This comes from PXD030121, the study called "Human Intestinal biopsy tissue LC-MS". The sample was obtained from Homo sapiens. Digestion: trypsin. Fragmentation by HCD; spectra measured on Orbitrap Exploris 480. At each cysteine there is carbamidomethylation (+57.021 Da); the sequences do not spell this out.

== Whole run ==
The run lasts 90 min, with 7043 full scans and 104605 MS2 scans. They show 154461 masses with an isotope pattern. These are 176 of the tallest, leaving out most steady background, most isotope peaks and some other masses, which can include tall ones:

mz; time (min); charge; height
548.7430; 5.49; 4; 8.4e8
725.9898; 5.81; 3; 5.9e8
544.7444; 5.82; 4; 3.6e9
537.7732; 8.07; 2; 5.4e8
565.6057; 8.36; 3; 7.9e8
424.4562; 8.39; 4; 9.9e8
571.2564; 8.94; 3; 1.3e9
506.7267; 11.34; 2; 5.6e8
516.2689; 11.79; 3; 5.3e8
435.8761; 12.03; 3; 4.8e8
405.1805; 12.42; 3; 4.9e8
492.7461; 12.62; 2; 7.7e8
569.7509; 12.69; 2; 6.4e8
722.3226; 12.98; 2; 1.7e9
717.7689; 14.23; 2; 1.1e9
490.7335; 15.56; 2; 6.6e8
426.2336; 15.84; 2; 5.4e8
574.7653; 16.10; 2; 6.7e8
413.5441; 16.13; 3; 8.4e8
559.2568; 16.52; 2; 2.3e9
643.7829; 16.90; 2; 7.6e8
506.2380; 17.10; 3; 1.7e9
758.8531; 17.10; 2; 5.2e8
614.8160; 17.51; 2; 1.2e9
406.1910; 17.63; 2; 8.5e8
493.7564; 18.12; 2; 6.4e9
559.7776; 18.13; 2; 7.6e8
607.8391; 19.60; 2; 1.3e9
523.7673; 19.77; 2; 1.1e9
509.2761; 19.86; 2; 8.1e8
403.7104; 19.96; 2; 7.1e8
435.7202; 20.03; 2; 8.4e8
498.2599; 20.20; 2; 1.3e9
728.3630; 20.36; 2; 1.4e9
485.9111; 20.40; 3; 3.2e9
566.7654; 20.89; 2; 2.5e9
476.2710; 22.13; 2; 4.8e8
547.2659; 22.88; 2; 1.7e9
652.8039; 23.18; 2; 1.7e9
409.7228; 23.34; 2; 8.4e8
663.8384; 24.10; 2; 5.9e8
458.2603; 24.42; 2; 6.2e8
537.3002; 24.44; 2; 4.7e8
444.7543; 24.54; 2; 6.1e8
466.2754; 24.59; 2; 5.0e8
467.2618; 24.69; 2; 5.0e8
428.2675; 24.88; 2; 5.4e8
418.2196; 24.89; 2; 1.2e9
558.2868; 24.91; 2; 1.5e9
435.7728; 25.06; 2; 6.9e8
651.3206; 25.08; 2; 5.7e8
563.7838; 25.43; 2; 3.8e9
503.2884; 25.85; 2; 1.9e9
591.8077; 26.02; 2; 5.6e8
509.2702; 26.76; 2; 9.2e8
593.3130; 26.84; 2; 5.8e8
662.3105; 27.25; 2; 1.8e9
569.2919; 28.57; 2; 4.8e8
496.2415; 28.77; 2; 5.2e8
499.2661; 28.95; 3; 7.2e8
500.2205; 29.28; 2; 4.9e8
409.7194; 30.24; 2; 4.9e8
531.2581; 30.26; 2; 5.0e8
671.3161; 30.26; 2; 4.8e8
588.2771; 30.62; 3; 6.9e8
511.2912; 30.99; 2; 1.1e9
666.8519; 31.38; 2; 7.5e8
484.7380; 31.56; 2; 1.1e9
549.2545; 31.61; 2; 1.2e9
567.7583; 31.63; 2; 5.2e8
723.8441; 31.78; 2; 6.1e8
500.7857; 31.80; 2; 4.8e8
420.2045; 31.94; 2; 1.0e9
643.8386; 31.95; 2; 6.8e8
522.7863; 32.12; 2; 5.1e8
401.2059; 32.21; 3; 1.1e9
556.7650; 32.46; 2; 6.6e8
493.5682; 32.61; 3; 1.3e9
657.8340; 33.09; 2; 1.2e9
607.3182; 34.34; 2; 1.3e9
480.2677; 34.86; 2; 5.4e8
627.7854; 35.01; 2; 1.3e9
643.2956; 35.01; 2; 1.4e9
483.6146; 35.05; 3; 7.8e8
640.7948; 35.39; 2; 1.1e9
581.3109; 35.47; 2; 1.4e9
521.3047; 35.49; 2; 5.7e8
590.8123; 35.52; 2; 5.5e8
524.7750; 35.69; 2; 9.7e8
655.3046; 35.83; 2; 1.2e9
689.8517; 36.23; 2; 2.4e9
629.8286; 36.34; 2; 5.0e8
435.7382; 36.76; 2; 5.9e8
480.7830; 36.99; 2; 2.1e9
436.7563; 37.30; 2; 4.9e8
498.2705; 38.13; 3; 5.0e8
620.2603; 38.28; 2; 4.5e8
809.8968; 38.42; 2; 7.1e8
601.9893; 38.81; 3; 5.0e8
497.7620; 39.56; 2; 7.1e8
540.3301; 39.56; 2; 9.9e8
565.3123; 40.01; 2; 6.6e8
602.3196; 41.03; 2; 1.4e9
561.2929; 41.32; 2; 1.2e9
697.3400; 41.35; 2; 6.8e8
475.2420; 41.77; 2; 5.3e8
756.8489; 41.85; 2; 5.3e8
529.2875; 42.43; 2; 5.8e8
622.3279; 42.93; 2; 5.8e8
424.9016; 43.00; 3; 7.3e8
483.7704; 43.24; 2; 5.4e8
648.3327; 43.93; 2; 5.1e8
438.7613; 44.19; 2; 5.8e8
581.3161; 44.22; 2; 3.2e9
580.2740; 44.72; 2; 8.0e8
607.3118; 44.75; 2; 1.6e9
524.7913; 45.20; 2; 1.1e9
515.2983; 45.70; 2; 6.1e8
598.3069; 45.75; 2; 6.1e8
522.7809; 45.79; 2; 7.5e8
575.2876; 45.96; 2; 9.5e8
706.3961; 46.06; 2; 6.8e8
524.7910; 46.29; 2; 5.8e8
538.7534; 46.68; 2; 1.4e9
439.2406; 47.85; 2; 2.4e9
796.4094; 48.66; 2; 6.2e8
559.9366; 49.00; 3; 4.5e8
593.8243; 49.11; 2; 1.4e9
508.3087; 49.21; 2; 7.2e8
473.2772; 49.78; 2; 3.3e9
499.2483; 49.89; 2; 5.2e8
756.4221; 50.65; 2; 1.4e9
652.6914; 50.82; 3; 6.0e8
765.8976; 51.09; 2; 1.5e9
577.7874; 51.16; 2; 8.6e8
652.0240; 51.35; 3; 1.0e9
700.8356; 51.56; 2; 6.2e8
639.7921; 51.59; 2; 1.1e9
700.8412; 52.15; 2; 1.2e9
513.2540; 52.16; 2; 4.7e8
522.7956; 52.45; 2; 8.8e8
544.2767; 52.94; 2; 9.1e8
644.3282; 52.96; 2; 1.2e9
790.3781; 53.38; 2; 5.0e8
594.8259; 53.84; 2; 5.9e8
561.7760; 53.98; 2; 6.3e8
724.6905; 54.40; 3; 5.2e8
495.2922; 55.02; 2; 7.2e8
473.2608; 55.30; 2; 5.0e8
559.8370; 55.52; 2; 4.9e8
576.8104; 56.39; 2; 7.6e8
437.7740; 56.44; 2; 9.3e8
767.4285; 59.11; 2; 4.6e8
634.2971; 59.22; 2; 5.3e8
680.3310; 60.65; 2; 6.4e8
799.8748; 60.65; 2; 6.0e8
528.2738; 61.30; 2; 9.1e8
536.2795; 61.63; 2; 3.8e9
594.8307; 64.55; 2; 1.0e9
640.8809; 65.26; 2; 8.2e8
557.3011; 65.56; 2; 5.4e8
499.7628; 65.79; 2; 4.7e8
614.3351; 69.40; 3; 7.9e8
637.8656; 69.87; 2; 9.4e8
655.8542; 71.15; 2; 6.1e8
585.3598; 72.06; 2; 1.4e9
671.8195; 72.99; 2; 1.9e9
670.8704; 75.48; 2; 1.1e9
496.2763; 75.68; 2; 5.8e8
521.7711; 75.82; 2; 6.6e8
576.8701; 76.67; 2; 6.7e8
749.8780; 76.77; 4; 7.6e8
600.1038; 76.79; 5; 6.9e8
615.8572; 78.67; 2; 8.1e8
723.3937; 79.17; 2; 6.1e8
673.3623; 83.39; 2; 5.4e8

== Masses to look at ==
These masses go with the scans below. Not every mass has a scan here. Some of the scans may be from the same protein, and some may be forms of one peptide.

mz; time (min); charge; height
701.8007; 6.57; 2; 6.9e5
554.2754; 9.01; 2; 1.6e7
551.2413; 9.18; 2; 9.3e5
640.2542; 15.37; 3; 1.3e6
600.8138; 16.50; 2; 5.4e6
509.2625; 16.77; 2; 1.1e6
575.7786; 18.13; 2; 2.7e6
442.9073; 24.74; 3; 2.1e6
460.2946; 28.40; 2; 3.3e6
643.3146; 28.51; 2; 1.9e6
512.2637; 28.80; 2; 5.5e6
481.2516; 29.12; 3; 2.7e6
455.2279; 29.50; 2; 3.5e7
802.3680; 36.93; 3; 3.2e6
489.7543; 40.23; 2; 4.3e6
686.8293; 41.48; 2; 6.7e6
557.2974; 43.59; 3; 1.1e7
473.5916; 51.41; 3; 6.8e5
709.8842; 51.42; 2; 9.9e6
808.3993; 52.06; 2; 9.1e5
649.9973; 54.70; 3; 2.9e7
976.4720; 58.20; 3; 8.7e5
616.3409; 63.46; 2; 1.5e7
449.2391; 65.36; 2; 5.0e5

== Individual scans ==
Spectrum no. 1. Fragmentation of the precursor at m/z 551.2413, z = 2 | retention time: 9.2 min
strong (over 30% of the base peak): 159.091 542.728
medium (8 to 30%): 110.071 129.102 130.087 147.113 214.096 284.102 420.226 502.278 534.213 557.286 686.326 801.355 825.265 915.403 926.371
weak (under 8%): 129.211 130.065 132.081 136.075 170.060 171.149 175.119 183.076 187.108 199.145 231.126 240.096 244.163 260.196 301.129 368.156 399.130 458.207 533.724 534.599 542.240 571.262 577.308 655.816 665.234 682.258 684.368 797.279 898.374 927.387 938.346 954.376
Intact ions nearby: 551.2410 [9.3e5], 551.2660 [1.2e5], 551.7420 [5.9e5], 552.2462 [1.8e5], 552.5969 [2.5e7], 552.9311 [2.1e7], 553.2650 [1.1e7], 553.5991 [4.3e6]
Peak labels: 147.113 is y1 +K | 260.196 is y2 +L | 420.226 is y3 +C | 557.286 is y4 +H | 686.326 is y5 +E | 801.355 is y6 +D | 915.403 is y7 +N | 458.207 is y7++ | 301.129 is b2 +WN | 682.258 is b5 +DEH | 129.102 is y1-H2O | 130.087 is y1-NH3 | 898.374 is y7-NH3 | 284.102 is b2-NH3 | 399.130 is b3-NH3 | 665.234 is b5-NH3 | 825.265 is b6-NH3 | 938.346 is b7-NH3 | 542.240 is precursor-H2O++ | 542.728 is precursor-NH3++ | 110.071 is imm H | 159.091 is imm W
Top hit: WNDEHCLK (confident, 99%)

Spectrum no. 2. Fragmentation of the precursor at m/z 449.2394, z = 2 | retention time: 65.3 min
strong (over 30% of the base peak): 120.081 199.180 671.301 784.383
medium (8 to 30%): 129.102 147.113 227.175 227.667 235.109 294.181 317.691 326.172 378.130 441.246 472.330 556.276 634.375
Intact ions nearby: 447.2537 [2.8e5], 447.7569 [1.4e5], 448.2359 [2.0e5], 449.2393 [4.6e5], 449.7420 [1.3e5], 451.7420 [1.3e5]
Peak labels: 147.113 is y1 +K | 294.181 is y2 +F | 441.246 is y3 +F | 556.276 is y4 +D | 671.301 is y5 +D | 784.383 is y6 +L | 227.175 is b2 +LL | 129.102 is y1-H2O | 199.180 is a2 | 378.130 is int(DDF) | 120.081 is imm F
Top hit: LLDDFFK (confident, 99%)

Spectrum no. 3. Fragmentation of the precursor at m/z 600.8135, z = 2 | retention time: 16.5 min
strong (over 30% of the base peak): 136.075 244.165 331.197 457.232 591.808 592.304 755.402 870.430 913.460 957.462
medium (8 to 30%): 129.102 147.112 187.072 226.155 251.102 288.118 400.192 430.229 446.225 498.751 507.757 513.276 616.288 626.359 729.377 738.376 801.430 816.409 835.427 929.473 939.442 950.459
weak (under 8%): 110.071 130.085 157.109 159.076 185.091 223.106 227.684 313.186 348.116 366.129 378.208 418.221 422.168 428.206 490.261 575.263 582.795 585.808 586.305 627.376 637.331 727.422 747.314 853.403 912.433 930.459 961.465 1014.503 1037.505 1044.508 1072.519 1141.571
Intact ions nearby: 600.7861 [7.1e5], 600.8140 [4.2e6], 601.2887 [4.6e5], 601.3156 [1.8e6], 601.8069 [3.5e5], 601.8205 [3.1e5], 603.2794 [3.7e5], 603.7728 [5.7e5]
Peak labels: 147.112 is y1 +K | 244.165 is y2 +P | 331.197 is y3 +S | 446.225 is y4 +D | 575.263 is y5 +E | 801.430 is y7 +LL | 1044.508 is y10 +AGD | 400.192 is b4 | 513.276 is b5 +L | 626.359 is b6 +L | 755.402 is b7 +E | 378.208 is b7++ | 870.430 is b8 +D | 957.462 is b9 +S | 129.102 is y1-H2O | 130.085 is y1-NH3 | 226.155 is y2-H2O | 313.186 is y3-H2O | 738.376 is b7-NH3 | 853.403 is b8-NH3 | 939.442 is b9-H2O | 591.808 is precursor-H2O++ | 592.304 is precursor-NH3++ | 185.091 is int(SP)
Top hit: RAGDLLEDSPK (confident, 99%)

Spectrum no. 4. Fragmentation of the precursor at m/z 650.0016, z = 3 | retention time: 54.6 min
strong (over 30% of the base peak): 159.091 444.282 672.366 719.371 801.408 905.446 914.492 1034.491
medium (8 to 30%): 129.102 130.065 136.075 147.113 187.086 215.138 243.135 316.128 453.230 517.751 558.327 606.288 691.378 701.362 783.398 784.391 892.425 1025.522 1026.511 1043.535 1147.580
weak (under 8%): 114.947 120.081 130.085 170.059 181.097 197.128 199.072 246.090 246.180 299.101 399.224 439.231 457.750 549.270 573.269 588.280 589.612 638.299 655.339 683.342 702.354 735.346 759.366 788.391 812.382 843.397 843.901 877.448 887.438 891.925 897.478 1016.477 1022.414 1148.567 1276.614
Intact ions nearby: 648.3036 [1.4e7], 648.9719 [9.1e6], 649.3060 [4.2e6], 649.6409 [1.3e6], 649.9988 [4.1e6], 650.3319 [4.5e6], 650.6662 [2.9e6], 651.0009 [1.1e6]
Peak labels: 147.113 is y1 +K | 246.180 is y2 +V | 444.282 is y4 +PT | 558.327 is y5 +N | 672.366 is y6 +N | 801.408 is y7 +E | 914.492 is y8 +I | 457.750 is y8++ | 1043.535 is y9 +E | 549.270 is b5 | 606.288 is b6 +G | 719.371 is b7 +L | 905.446 is b8 +W | 453.230 is b8++ | 1034.491 is b9 +E | 517.751 is b9++ | 1147.580 is b10 +I | 1276.614 is b11 +E | 129.102 is y1-H2O | 130.085 is y1-NH3 | 655.339 is y6-NH3 | 783.398 is y7-H2O | 784.391 is y7-NH3 | 1025.522 is y9-H2O | 1026.511 is y9-NH3 | 588.280 is b6-H2O | 701.362 is b7-H2O | 887.438 is b8-H2O | 1016.477 is b9-H2O | 843.397 is b15-NH3++ | 892.425 is b16-H2O++ | 691.378 is a7 | 215.138 is int(EI-CO) | 243.135 is int(EI) | 316.128 is int(WE) | 120.081 is imm F | 159.091 is imm W | 843.901 is b15-NH3++ isotope
Top hit: KGFSEGLWEIENNPTVK (probable, 90%)

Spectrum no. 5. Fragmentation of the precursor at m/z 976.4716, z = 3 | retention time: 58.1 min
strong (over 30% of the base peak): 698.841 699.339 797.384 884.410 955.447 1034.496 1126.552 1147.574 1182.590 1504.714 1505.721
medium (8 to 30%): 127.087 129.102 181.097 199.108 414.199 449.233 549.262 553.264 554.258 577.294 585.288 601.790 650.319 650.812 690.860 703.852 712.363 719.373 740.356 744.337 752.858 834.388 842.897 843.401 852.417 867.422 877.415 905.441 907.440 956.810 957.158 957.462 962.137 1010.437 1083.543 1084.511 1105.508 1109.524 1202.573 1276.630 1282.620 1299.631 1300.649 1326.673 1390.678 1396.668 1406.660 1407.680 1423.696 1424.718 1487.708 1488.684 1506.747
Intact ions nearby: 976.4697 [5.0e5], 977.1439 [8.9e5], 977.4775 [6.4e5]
Against scan 4, the neutral mass is about 979.41 Da heavier. Recurring here: scan 4's b5, b7, b8, b9, b10 and b11. Moved by the same mass: that scan's y4 to 1423.696 (y13 here).
Peak labels: 449.233 is y4 | 577.294 is y5 +Q | 740.356 is y6 +Y | 797.384 is y7 +G | 884.410 is y8 +S | 955.447 is y9 +A | 1126.552 is y10 +K(+43.01) | 1326.673 is y12 +TV | 1423.696 is y13 +P | 712.363 is y13++ | 549.262 is b5 | 719.373 is b7 +GL | 905.441 is b8 +W | 1034.496 is b9 +E | 1147.574 is b10 +I | 1276.630 is b11 +E | 1390.678 is b12 +N | 1504.714 is b13 +N | 752.858 is b13++ | 129.102 is y1-H2O | 1109.524 is y10-NH3 | 703.852 is y13-NH3++ | 1487.708 is b13-NH3 | 744.337 is b13-NH3++ | 842.897 is b15-H2O++ | 843.401 is b15-NH3++ | 181.097 is int(PT-H2O) | 199.108 is int(PT) | 1505.721 is b13 isotope
Top hit: KGFSEGLWEIENNPTVK(+43.01)ASGYQSSQK (probable, 90%)

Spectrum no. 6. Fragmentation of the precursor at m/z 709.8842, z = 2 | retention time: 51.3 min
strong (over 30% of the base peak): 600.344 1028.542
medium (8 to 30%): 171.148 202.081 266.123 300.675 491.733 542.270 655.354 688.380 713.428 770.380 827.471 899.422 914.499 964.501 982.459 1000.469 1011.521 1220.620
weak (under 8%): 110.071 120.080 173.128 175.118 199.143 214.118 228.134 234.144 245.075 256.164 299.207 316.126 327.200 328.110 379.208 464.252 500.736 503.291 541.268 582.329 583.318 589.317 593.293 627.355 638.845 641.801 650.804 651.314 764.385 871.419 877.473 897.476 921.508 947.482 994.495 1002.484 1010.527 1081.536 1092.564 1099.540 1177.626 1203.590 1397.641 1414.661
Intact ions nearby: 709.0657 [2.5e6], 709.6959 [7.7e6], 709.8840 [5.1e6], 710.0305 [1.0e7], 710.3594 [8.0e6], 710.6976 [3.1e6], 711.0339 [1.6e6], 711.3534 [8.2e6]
Peak labels: 234.144 is y2 +SK | 464.252 is y4 +MV | 593.293 is y5 +E | 764.385 is y6 +K(+43.01) | 877.473 is y7 +L | 964.501 is y8 +S | 1092.564 is y9 +Q | 1220.620 is y11 +GA | 199.143 is b2 +VV | 256.164 is b3 +G | 327.200 is b4 +A | 947.482 is y8-NH3 | 1203.590 is y11-NH3 | 171.148 is a2 | 299.207 is a4
Top hit: VVGAQSLK(+43.01)EMVSK (probable, 90%)

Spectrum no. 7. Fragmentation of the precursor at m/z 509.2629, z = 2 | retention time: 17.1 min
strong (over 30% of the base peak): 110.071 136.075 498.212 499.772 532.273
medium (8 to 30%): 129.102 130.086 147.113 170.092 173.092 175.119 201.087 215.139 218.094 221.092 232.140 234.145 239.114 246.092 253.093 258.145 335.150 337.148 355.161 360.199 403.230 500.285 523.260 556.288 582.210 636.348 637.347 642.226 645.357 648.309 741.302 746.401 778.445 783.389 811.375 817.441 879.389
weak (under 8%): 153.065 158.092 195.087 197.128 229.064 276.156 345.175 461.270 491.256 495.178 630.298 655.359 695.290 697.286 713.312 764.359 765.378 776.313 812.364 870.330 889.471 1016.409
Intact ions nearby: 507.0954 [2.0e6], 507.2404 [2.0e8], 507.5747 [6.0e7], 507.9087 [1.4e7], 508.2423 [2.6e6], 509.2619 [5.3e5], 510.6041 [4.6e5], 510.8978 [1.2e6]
Peak labels: 175.119 is y1 +R | 403.230 is y3 +VE | 532.273 is y4 +E | 645.357 is y5 +L | 746.401 is y6 +T | 817.441 is y7 +A | 201.087 is b2 +EA | 158.092 is y1-NH3 | 355.161 is b4-H2O | 173.092 is a2
Top hit: EAATLEVER (confident, 99%)

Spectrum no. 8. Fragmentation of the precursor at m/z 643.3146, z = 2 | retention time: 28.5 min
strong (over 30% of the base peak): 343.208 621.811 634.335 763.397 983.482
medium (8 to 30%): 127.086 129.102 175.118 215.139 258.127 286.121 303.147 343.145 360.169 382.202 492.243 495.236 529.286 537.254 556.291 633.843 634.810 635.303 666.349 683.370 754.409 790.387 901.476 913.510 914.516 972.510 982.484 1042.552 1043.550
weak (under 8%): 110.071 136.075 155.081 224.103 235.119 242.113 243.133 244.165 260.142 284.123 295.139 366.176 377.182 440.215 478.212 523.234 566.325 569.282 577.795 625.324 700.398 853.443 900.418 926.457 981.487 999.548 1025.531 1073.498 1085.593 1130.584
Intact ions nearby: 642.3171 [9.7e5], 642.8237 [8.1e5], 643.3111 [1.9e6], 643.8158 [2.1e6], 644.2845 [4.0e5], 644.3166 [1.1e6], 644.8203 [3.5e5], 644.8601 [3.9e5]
Peak labels: 175.118 is y1 +R | 343.208 is y3 +PA | 529.286 is y4 +W | 666.349 is y5 +H | 763.397 is y6 +P | 382.202 is y6++ | 926.457 is y7 +Y | 983.482 is y8 +G | 492.243 is y8++ | 577.795 is y9++ +K(+43.01) | 303.147 is b2 +MK(+43.01) | 360.169 is b3 +G | 523.234 is b4 +Y | 569.282 is y9-NH3++ | 286.121 is b2-NH3 | 343.145 is b3-NH3 | 495.236 is a4 | 235.119 is int(PH) | 110.071 is imm H | 136.075 is imm Y
Top hit: MK(+43.01)GYPHWPAR (probable, 85%)

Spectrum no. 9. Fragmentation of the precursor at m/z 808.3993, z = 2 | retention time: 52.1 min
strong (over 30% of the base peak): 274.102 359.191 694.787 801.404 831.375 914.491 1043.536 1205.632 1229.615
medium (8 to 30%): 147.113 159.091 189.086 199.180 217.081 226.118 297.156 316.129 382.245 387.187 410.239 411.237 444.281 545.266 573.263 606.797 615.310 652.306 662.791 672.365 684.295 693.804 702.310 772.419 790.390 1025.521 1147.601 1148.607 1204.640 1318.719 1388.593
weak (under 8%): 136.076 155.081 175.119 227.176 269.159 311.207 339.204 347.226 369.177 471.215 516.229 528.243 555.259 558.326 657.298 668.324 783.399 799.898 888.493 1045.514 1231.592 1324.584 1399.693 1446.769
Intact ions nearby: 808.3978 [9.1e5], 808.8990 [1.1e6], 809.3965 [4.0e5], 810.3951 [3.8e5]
Compared with scan 4, this peptide measures about 332.20 Da lighter. The peaks in common include that scan's y1, y4, y5, y6, y7, y8 and y9.
Peak labels: 147.113 is y1 +K | 347.226 is y3 +TV | 444.281 is y4 +P | 558.326 is y5 +N | 672.365 is y6 +N | 801.404 is y7 +E | 914.491 is y8 +I | 1043.536 is y9 +E | 1229.615 is y10 +W | 615.310 is y10++ | 217.081 is b2 +SE | 274.102 is b3 +G | 387.187 is b4 +L | 573.263 is b5 +W | 702.310 is b6 +E | 783.399 is y7-H2O | 1025.521 is y9-H2O | 606.797 is y10-NH3++ | 369.177 is b4-H2O | 555.259 is b5-H2O | 684.295 is b6-H2O | 189.086 is a2 | 359.191 is a4 | 316.129 is int(WE) | 471.215 is int(IENN) | 159.091 is imm W
Top hit: SEGLWEIENNPTVK (confident, 99%)

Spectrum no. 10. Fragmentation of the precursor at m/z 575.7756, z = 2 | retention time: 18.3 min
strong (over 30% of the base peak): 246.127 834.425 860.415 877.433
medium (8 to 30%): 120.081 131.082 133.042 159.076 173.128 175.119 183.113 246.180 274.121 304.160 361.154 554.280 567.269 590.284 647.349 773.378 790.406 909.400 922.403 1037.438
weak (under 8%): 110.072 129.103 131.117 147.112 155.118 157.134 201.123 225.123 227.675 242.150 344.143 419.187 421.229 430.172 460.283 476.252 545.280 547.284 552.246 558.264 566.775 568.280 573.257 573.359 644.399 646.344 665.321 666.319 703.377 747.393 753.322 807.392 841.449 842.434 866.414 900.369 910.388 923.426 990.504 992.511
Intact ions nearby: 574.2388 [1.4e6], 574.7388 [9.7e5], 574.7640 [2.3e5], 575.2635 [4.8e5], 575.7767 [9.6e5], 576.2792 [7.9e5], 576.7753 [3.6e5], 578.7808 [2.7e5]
Peak labels: 175.119 is y1 +R | 304.160 is y2 +E | 419.187 is y3 +D | 590.284 is y4 +K(+43.01) | 703.377 is y5 +L | 790.406 is y6 +S | 877.433 is y7 +S | 990.504 is y8 +L | 274.121 is b2 +CL | 361.154 is b3 +S | 573.257 is y4-NH3 | 773.378 is y6-NH3 | 860.415 is y7-NH3 | 430.172 is b4-H2O | 133.042 is a1 | 246.127 is a2 | 566.775 is precursor-H2O++ | 567.269 is precursor-NH3++ | 173.128 is int(LS-CO) | 183.113 is int(LS-H2O) | 201.123 is int(LS)
Top hit: CLSSLK(+43.01)DER (probable, 90%)

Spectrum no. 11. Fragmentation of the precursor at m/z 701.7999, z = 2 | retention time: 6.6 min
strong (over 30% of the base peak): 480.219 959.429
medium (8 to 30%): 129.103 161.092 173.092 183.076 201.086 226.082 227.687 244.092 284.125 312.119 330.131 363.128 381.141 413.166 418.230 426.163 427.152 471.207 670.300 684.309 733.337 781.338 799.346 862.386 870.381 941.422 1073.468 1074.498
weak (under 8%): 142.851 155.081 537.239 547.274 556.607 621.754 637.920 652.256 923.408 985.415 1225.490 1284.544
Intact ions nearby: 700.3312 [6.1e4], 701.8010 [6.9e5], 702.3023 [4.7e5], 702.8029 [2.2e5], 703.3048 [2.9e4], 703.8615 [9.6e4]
Peak labels: 161.092 is y2 +AA | 418.230 is y4 +KE | 547.274 is y5 +E | 733.337 is y7 +GE | 862.386 is y8 +E | 959.429 is y9 +P | 480.219 is y9++ | 1073.468 is y10 +N | 537.239 is y10++ | 201.086 is b2 +EA | 330.131 is b3 +E | 621.754 is b11++ | 941.422 is y9-H2O | 471.207 is y9-H2O++ | 183.076 is b2-H2O | 312.119 is b3-H2O | 426.163 is b4-H2O | 427.152 is b4-NH3 | 652.256 is b6-H2O | 1225.490 is b11-NH3 | 173.092 is a2 | 226.082 is int(EN-H2O) | 244.092 is int(EN) | 284.125 is int(PEG) | 413.166 is int(PEGE) | 670.300 is int(PEGEEK)
Top hit: EAENPEGEEKEAA (confident, 99%)

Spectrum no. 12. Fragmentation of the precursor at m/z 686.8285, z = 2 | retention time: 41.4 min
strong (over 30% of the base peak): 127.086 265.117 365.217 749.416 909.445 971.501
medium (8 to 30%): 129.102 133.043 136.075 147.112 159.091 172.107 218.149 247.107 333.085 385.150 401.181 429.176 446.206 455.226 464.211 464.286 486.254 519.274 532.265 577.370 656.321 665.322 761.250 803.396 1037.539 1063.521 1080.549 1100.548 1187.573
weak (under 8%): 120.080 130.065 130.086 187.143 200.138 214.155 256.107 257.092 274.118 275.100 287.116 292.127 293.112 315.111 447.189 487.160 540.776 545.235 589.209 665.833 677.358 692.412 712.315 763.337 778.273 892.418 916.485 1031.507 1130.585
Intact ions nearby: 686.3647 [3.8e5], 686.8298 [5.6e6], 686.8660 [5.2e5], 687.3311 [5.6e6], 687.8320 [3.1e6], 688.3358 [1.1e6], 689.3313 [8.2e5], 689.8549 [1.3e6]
Peak labels: 147.112 is y1 +K | 218.149 is y2 +A | 365.217 is y3 +F | 464.286 is y4 +V | 577.370 is y5 +L | 749.416 is y7 +GD | 909.445 is y8 +C | 455.226 is y8++ | 1080.549 is y9 +K(+43.01) | 540.776 is y9++ | 293.112 is b2 +EY | 464.211 is b3 +K(+43.01) | 129.102 is y1-H2O | 130.086 is y1-NH3 | 200.138 is y2-H2O | 892.418 is y8-NH3 | 1063.521 is y9-NH3 | 532.265 is y9-NH3++ | 275.100 is b2-H2O | 446.206 is b3-H2O | 447.189 is b3-NH3 | 778.273 is b6-H2O | 265.117 is a2 | 333.085 is int(CGD) | 120.080 is imm F | 133.043 is imm C(cam) | 136.075 is imm Y
Top hit: EYK(+43.01)CGDLVFAK (probable, 90%)

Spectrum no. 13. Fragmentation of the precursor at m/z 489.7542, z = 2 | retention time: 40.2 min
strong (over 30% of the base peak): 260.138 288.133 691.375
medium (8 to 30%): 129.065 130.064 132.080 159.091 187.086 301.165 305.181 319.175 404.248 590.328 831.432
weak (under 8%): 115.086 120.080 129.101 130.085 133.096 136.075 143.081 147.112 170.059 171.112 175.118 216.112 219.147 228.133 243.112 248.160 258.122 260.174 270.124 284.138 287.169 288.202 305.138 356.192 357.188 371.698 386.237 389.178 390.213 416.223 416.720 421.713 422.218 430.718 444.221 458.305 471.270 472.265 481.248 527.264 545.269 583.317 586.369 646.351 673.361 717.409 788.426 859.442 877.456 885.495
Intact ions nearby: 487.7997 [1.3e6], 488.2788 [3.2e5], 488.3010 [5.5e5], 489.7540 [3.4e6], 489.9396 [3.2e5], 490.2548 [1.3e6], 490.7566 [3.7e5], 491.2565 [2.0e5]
Peak labels: 147.112 is y1 +K | 248.160 is y2 +T | 305.181 is y3 +G | 404.248 is y4 +V | 590.328 is y5 +W | 691.375 is y6 +T | 877.456 is y7 +W | 288.133 is b2 +TW | 389.178 is b3 +T | 129.101 is y1-H2O | 130.085 is y1-NH3 | 287.169 is y3-H2O | 386.237 is y4-H2O | 673.361 is y6-H2O | 859.442 is y7-H2O | 430.718 is y7-NH3++ | 270.124 is b2-H2O | 260.138 is a2 | 444.221 is int(TWVG) | 159.091 is imm W
Top hit: TWTWVGTK (confident, 99%)
Probably co-isolated: VQQVQPAMQAVIR [z=3] - 175.118 is y1 | 228.133 is b2 | 288.202 is y2 | 356.192 is b3 | 458.305 is y4 | 583.317 is b5 | 717.409 is y6 | 885.495 is y8

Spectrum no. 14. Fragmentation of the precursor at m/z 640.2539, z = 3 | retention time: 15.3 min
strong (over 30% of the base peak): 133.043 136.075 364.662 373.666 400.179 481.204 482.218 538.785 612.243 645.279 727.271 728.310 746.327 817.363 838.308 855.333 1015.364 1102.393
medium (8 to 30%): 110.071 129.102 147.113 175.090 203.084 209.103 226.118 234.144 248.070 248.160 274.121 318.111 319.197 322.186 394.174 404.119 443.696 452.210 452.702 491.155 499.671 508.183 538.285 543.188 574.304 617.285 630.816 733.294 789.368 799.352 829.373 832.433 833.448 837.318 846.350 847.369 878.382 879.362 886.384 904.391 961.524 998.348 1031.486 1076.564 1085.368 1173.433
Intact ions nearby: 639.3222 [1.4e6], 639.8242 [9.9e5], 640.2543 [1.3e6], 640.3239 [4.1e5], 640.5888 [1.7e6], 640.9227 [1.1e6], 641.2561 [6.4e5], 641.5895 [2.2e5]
Peak labels: 147.113 is y1 +K | 234.144 is y2 +S | 394.174 is y3 +C | 481.204 is y4 +S | 612.243 is y5 +M | 727.271 is y6 +D | 855.333 is y7 +Q | 1015.364 is y8 +C | 508.183 is y8++ | 1102.393 is y9 +S | 1173.433 is y10 +A | 209.103 is b2 +HA | 322.186 is b3 +L | 482.218 is b4 +C | 645.279 is b5 +Y | 746.327 is b6 +T | 373.666 is b6++ | 817.363 is b7 +A | 904.391 is b8 +S | 452.702 is b8++ | 129.102 is y1-H2O | 837.318 is y7-H2O | 838.308 is y7-NH3 | 499.671 is y8-NH3++ | 1085.368 is y9-NH3 | 543.188 is y9-NH3++ | 728.310 is b6-H2O | 364.662 is b6-H2O++ | 799.352 is b7-H2O | 400.179 is b7-H2O++ | 886.384 is b8-H2O | 443.696 is b8-H2O++ | 617.285 is a5 | 789.368 is a7 | 248.070 is int(SC) | 274.121 is int(LC) | 404.119 is int(CQD) | 491.155 is int(SCQD) | 110.071 is imm H | 133.043 is imm C(cam) | 136.075 is imm Y
Top hit: HALCYTASCQDMSCSK (confident, 99%)

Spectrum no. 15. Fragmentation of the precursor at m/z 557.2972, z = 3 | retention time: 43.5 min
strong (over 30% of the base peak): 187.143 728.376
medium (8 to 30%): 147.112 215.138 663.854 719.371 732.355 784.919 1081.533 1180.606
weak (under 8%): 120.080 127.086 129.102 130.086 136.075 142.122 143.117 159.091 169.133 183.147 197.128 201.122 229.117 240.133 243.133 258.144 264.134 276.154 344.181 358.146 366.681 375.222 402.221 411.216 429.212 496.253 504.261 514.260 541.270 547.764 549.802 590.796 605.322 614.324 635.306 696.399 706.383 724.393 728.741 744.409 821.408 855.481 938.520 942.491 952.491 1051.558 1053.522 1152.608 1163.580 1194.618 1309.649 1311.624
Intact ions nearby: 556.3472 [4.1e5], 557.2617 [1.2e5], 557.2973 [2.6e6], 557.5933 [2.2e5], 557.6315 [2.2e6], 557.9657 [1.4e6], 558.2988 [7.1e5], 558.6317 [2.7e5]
Peak labels: 147.112 is y1 +K | 276.154 is y2 +E | 375.222 is y3 +V | 504.261 is y4 +E | 635.306 is y5 +M | 732.355 is y6 +P | 366.681 is y6++ | 942.491 is y8 +PL | 549.802 is y9++ +R | 614.324 is y10++ +E | 663.854 is y11++ +V | 728.376 is y12++ +E | 784.919 is y13++ +L | 215.138 is b2 +TL | 344.181 is b3 +E | 938.520 is b8 | 129.102 is y1-H2O | 130.086 is y1-NH3 | 258.144 is y2-H2O | 605.322 is y10-H2O++ | 719.371 is y12-H2O++ | 197.128 is b2-H2O | 187.143 is a2 | 201.122 is int(EV-CO) | 229.117 is int(EV) | 243.133 is int(LE) | 514.260 is int(EVER)
Top hit: TLEVERPLPMEVEK (confident, 99%)

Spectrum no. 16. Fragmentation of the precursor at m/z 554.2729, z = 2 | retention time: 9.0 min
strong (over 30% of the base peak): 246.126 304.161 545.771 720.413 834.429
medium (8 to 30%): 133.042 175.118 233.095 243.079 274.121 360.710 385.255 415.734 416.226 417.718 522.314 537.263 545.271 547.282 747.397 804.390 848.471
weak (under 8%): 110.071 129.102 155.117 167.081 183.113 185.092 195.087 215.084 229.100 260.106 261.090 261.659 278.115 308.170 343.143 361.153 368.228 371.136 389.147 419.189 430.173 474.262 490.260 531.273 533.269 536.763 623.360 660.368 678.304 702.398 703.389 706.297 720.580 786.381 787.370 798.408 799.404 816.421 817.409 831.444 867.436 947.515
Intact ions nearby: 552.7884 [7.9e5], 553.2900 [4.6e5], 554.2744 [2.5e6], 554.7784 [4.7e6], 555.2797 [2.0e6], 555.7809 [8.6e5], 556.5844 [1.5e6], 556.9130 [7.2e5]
Relative to scan 10, the neutral mass is about 43.01 Da lighter. Shared peaks include that scan's b2, b3, y1, y2 and y3. Moved by the same mass: scan 10's y4 to 547.282, y5 to 660.368, y6 to 747.397, y7 to 834.429, y8 to 947.515.
Peak labels: 175.118 is y1 +R | 304.161 is y2 +E | 419.189 is y3 +D | 547.282 is y4 +K | 660.368 is y5 +L | 747.397 is y6 +S | 834.429 is y7 +S | 417.718 is y7++ | 947.515 is y8 +L | 474.262 is y8++ | 274.121 is b2 +CL | 361.153 is b3 +S | 804.390 is b7 | 816.421 is y7-H2O | 817.409 is y7-NH3 | 343.143 is b3-H2O | 430.173 is b4-H2O | 786.381 is b7-H2O | 787.370 is b7-NH3 | 133.042 is a1 | 246.126 is a2 | 545.271 is precursor-H2O++
Top hit: CLSSLKDER (confident, 99%)

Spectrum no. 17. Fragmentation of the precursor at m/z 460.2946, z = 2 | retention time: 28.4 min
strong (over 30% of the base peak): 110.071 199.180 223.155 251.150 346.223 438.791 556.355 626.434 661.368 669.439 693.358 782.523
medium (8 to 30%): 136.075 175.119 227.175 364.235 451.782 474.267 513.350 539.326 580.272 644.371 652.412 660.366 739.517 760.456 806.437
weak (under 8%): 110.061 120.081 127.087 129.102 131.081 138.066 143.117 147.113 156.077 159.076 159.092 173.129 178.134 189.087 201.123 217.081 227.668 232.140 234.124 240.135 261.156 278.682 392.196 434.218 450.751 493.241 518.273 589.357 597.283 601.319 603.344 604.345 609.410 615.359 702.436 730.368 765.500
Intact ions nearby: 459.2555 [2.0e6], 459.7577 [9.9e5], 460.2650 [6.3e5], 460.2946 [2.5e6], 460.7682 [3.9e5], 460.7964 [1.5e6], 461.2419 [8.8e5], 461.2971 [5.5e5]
Peak labels: 175.119 is y1 +R | 556.355 is y4 +PK(+43.01)I | 278.682 is y4++ | 669.439 is y5 +L | 782.523 is y6 +L | 251.150 is b2 +HL | 364.235 is b3 +L | 539.326 is y4-NH3 | 652.412 is y5-NH3 | 765.500 is y6-NH3 | 346.223 is b3-H2O | 615.359 is b5-NH3 | 223.155 is a2 | 451.782 is precursor-NH3++ | 199.180 is int(LL-CO) | 227.175 is int(LL) | 110.071 is imm H
Top hit: HLLPK(+43.01)IR (probable, 85%)

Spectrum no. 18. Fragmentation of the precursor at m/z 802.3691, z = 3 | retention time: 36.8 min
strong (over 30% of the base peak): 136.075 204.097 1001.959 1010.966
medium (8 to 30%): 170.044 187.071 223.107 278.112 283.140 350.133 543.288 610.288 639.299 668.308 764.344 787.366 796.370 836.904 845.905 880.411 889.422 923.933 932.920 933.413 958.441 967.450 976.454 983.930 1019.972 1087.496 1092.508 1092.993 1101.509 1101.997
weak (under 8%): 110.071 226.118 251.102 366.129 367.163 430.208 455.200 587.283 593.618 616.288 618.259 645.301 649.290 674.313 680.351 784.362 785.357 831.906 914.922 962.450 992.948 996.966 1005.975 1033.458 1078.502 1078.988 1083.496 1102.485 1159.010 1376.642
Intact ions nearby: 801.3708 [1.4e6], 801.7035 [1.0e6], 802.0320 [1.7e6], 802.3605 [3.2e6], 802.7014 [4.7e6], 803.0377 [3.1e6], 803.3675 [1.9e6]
Peak labels: 204.097 is y2 +NA | 367.163 is y3 +Y | 283.140 is b3 +PGQ | 430.208 is b4 +F | 543.288 is b5 +I | 680.351 is b6 +H | 1376.642 is b12 | 796.370 is b15++ +GGT | 845.905 is b16++ +V | 889.422 is b17++ +S | 976.454 is b19++ +SS | 1019.972 is b20++ +S | 1101.509 is b21++ +Y | 187.071 is y2-NH3 | 350.133 is y3-NH3 | 787.366 is b15-H2O++ | 836.904 is b16-H2O++ | 880.411 is b17-H2O++ | 923.933 is b18-H2O++ | 967.450 is b19-H2O++ | 1010.966 is b20-H2O++ | 1092.993 is b21-NH3++ | 223.107 is int(SY-CO) | 251.102 is int(SY) | 278.112 is int(YN) | 110.071 is imm H | 136.075 is imm Y
Top hit: PGQFIHTNWTGHGGTVSSSSYNA (confident, 99%)

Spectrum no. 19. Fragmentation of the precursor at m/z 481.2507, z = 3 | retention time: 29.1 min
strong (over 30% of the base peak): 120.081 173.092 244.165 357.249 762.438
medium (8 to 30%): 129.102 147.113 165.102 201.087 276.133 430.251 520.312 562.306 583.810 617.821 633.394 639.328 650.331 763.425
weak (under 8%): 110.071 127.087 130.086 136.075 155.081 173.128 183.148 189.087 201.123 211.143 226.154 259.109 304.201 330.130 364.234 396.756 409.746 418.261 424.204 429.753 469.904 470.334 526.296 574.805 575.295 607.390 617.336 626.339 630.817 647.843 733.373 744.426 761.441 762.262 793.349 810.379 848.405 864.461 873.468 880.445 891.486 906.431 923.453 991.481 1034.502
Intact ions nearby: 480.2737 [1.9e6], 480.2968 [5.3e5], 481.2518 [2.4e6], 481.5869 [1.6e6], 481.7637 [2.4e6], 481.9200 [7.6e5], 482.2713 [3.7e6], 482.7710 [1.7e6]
Peak labels: 147.113 is y1 +K | 244.165 is y2 +P | 357.249 is y3 +L | 470.334 is y4 +L | 607.390 is y5 +H | 304.201 is y5++ | 418.261 is y7++ +GK(+43.01) | 526.296 is y9++ +TD | 583.810 is y10++ +D | 647.843 is y11++ +Q | 276.133 is b2 +FQ | 129.102 is y1-H2O | 130.086 is y1-NH3 | 226.154 is y2-H2O | 409.746 is y7-NH3++ | 574.805 is y10-H2O++ | 575.295 is y10-NH3++ | 259.109 is b2-NH3 | 183.148 is int(LP-CO) | 211.143 is int(LP) | 364.234 is int(HLL) | 110.071 is imm H | 120.081 is imm F
Top hit: FQDTDGK(+43.01)HLLPK (probable, 85%)

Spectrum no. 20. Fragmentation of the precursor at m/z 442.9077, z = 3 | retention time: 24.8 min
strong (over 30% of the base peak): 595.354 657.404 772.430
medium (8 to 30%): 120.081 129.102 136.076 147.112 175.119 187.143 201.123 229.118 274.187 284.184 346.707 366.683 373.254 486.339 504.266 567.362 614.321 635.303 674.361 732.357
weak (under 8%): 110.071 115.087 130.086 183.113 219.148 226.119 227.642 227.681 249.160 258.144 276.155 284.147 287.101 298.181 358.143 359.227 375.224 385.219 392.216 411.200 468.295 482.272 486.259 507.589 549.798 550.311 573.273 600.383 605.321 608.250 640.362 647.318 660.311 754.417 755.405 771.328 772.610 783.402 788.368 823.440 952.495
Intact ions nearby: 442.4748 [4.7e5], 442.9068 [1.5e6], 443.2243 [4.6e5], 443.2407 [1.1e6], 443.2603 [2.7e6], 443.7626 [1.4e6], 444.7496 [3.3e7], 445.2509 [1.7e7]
Against scan 15, this peptide measures about 343.17 Da lighter. Shared peaks include scan 15's y2, y3, y4, y5, y6, y6++, y9++ and y10++. Moved by the same mass: scan 15's b8 to 595.354 (b5 here).
Peak labels: 147.112 is y1 +K | 276.155 is y2 +E | 375.224 is y3 +V | 504.266 is y4 +E | 635.303 is y5 +M | 732.357 is y6 +P | 366.683 is y6++ | 549.798 is y9++ +RPL | 614.321 is y10++ +E | 229.118 is b2 +VE | 385.219 is b3 +R | 482.272 is b4 +P | 595.354 is b5 +L | 298.181 is b5++ | 346.707 is b6++ +P | 823.440 is b7 +M | 952.495 is b8 +E | 129.102 is y1-H2O | 130.086 is y1-NH3 | 258.144 is y2-H2O | 486.259 is y4-H2O | 605.321 is y10-H2O++ | 201.123 is a2 | 567.362 is a5 | 358.143 is int(PME)
Top hit: VERPLPMEVEK (confident, 99%)

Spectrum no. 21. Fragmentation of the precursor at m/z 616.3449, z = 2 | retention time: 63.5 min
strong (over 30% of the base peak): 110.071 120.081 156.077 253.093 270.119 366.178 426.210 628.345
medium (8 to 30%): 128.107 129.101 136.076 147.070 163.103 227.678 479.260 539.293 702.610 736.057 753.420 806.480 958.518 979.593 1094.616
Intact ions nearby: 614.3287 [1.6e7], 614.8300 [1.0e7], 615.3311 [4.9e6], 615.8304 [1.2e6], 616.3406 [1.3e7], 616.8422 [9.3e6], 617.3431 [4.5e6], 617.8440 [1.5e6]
Peak labels: 156.077 is y1 +H | 270.119 is y3 +GG | 426.210 is y5 +GV | 539.293 is y6 +L | 753.420 is y8 +TL | 979.593 is y10 +II | 1094.616 is y11 +D | 253.093 is b2 +HD | 366.178 is b3 +I | 479.260 is b4 +I | 806.480 is b7 +TLL | 110.071 is imm H
Top hit: HDIITLLGVGGH (confident, 99%)

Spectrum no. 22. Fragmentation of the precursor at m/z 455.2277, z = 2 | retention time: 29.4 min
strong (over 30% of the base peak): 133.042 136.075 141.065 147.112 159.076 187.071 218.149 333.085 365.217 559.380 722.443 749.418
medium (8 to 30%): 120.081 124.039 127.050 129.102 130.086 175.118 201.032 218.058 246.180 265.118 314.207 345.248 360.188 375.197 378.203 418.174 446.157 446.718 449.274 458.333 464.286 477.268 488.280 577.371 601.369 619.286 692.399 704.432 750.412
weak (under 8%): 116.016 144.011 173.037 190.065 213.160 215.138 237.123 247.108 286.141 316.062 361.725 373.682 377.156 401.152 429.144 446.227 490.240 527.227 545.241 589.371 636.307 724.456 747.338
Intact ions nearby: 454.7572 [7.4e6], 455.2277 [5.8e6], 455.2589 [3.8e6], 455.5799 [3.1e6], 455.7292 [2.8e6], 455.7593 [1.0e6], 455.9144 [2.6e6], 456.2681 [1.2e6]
Relative to scan 12, the neutral mass is about 463.20 Da lighter. The peaks in common include that scan's y1, y2, y3, y4, y5 and y7.
Peak labels: 147.112 is y1 +K | 218.149 is y2 +A | 365.217 is y3 +F | 464.286 is y4 +V | 577.371 is y5 +L | 692.399 is y6 +D | 749.418 is y7 +G | 218.058 is b2 +CG | 333.085 is b3 +D | 545.241 is b5 +LV | 129.102 is y1-H2O | 130.086 is y1-NH3 | 527.227 is b5-H2O | 133.042 is a1 | 190.065 is a2 | 446.227 is precursor-H2O++ | 446.718 is precursor-NH3++ | 286.141 is int(GDL) | 120.081 is imm F
Top hit: CGDLVFAK (confident, 99%)
Probably co-isolated: GEYTLVVK [z=2] - 187.071 is b2 | 246.180 is y2 | 345.248 is y3 | 458.333 is y4 | 559.380 is y5 | 722.443 is y6

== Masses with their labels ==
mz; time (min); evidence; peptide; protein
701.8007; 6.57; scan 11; EAENPEGEEKEAA; HDGF
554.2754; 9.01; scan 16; CLSSLKDER; PGD
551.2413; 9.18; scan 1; WNDEHCLK; SELP
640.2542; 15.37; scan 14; HALCYTASCQDMSCSK; SELP
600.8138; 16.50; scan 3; RAGDLLEDSPK; HDGF
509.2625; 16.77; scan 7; EAATLEVER; HDGF
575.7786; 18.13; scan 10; CLSSLK(+43.01)DER; PGD
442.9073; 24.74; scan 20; VERPLPMEVEK; HDGF
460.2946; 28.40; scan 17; HLLPK(+43.01)IR; PGD
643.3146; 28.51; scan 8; MK(+43.01)GYPHWPAR; HDGF (or a close relative)
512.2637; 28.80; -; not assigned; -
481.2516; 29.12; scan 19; FQDTDGK(+43.01)HLLPK; PGD
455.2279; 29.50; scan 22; CGDLVFAK; HDGF
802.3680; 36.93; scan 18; PGQFIHTNWTGHGGTVSSSSYNA; PGD
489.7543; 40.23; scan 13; TWTWVGTK; SELP
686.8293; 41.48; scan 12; EYK(+43.01)CGDLVFAK; HDGF
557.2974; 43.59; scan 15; TLEVERPLPMEVEK; HDGF
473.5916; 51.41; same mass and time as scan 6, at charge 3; VVGAQSLK(+43.01)EMVSK; PGD
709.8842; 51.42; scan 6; VVGAQSLK(+43.01)EMVSK; PGD
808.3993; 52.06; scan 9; SEGLWEIENNPTVK; HDGF
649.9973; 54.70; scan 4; KGFSEGLWEIENNPTVK; HDGF
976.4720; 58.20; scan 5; KGFSEGLWEIENNPTVK(+43.01)ASGYQSSQK; HDGF
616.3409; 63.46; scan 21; HDIITLLGVGGH; CRYZL1
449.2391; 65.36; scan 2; LLDDFFK; PGD

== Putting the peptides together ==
- Scans 1, 13 and 14: 3 peptides of P-selectin (SELP, P16109). These scans cover residues 100-107, 145-152 and 155-170 of its 830 residues.
- Scans 2, 6, 10, 16, 17, 18 and 19: 6 peptides of 6-phosphogluconate dehydrogenase, decarboxylating (PGD, P52209). These scans cover residues 52-64, 242-255, 289-297, 390-396 and 461-483 of its 483 residues.
- Scans 3, 4, 5, 7, 8, 9, 11, 12, 15, 20 and 22: 11 peptides of Hepatoma-derived growth factor (HDGF, P51858). These scans cover residues 9-29, 80-105, 157-167 and 171-197 of its 240 residues. 1 of the peptides could also come from a close relative.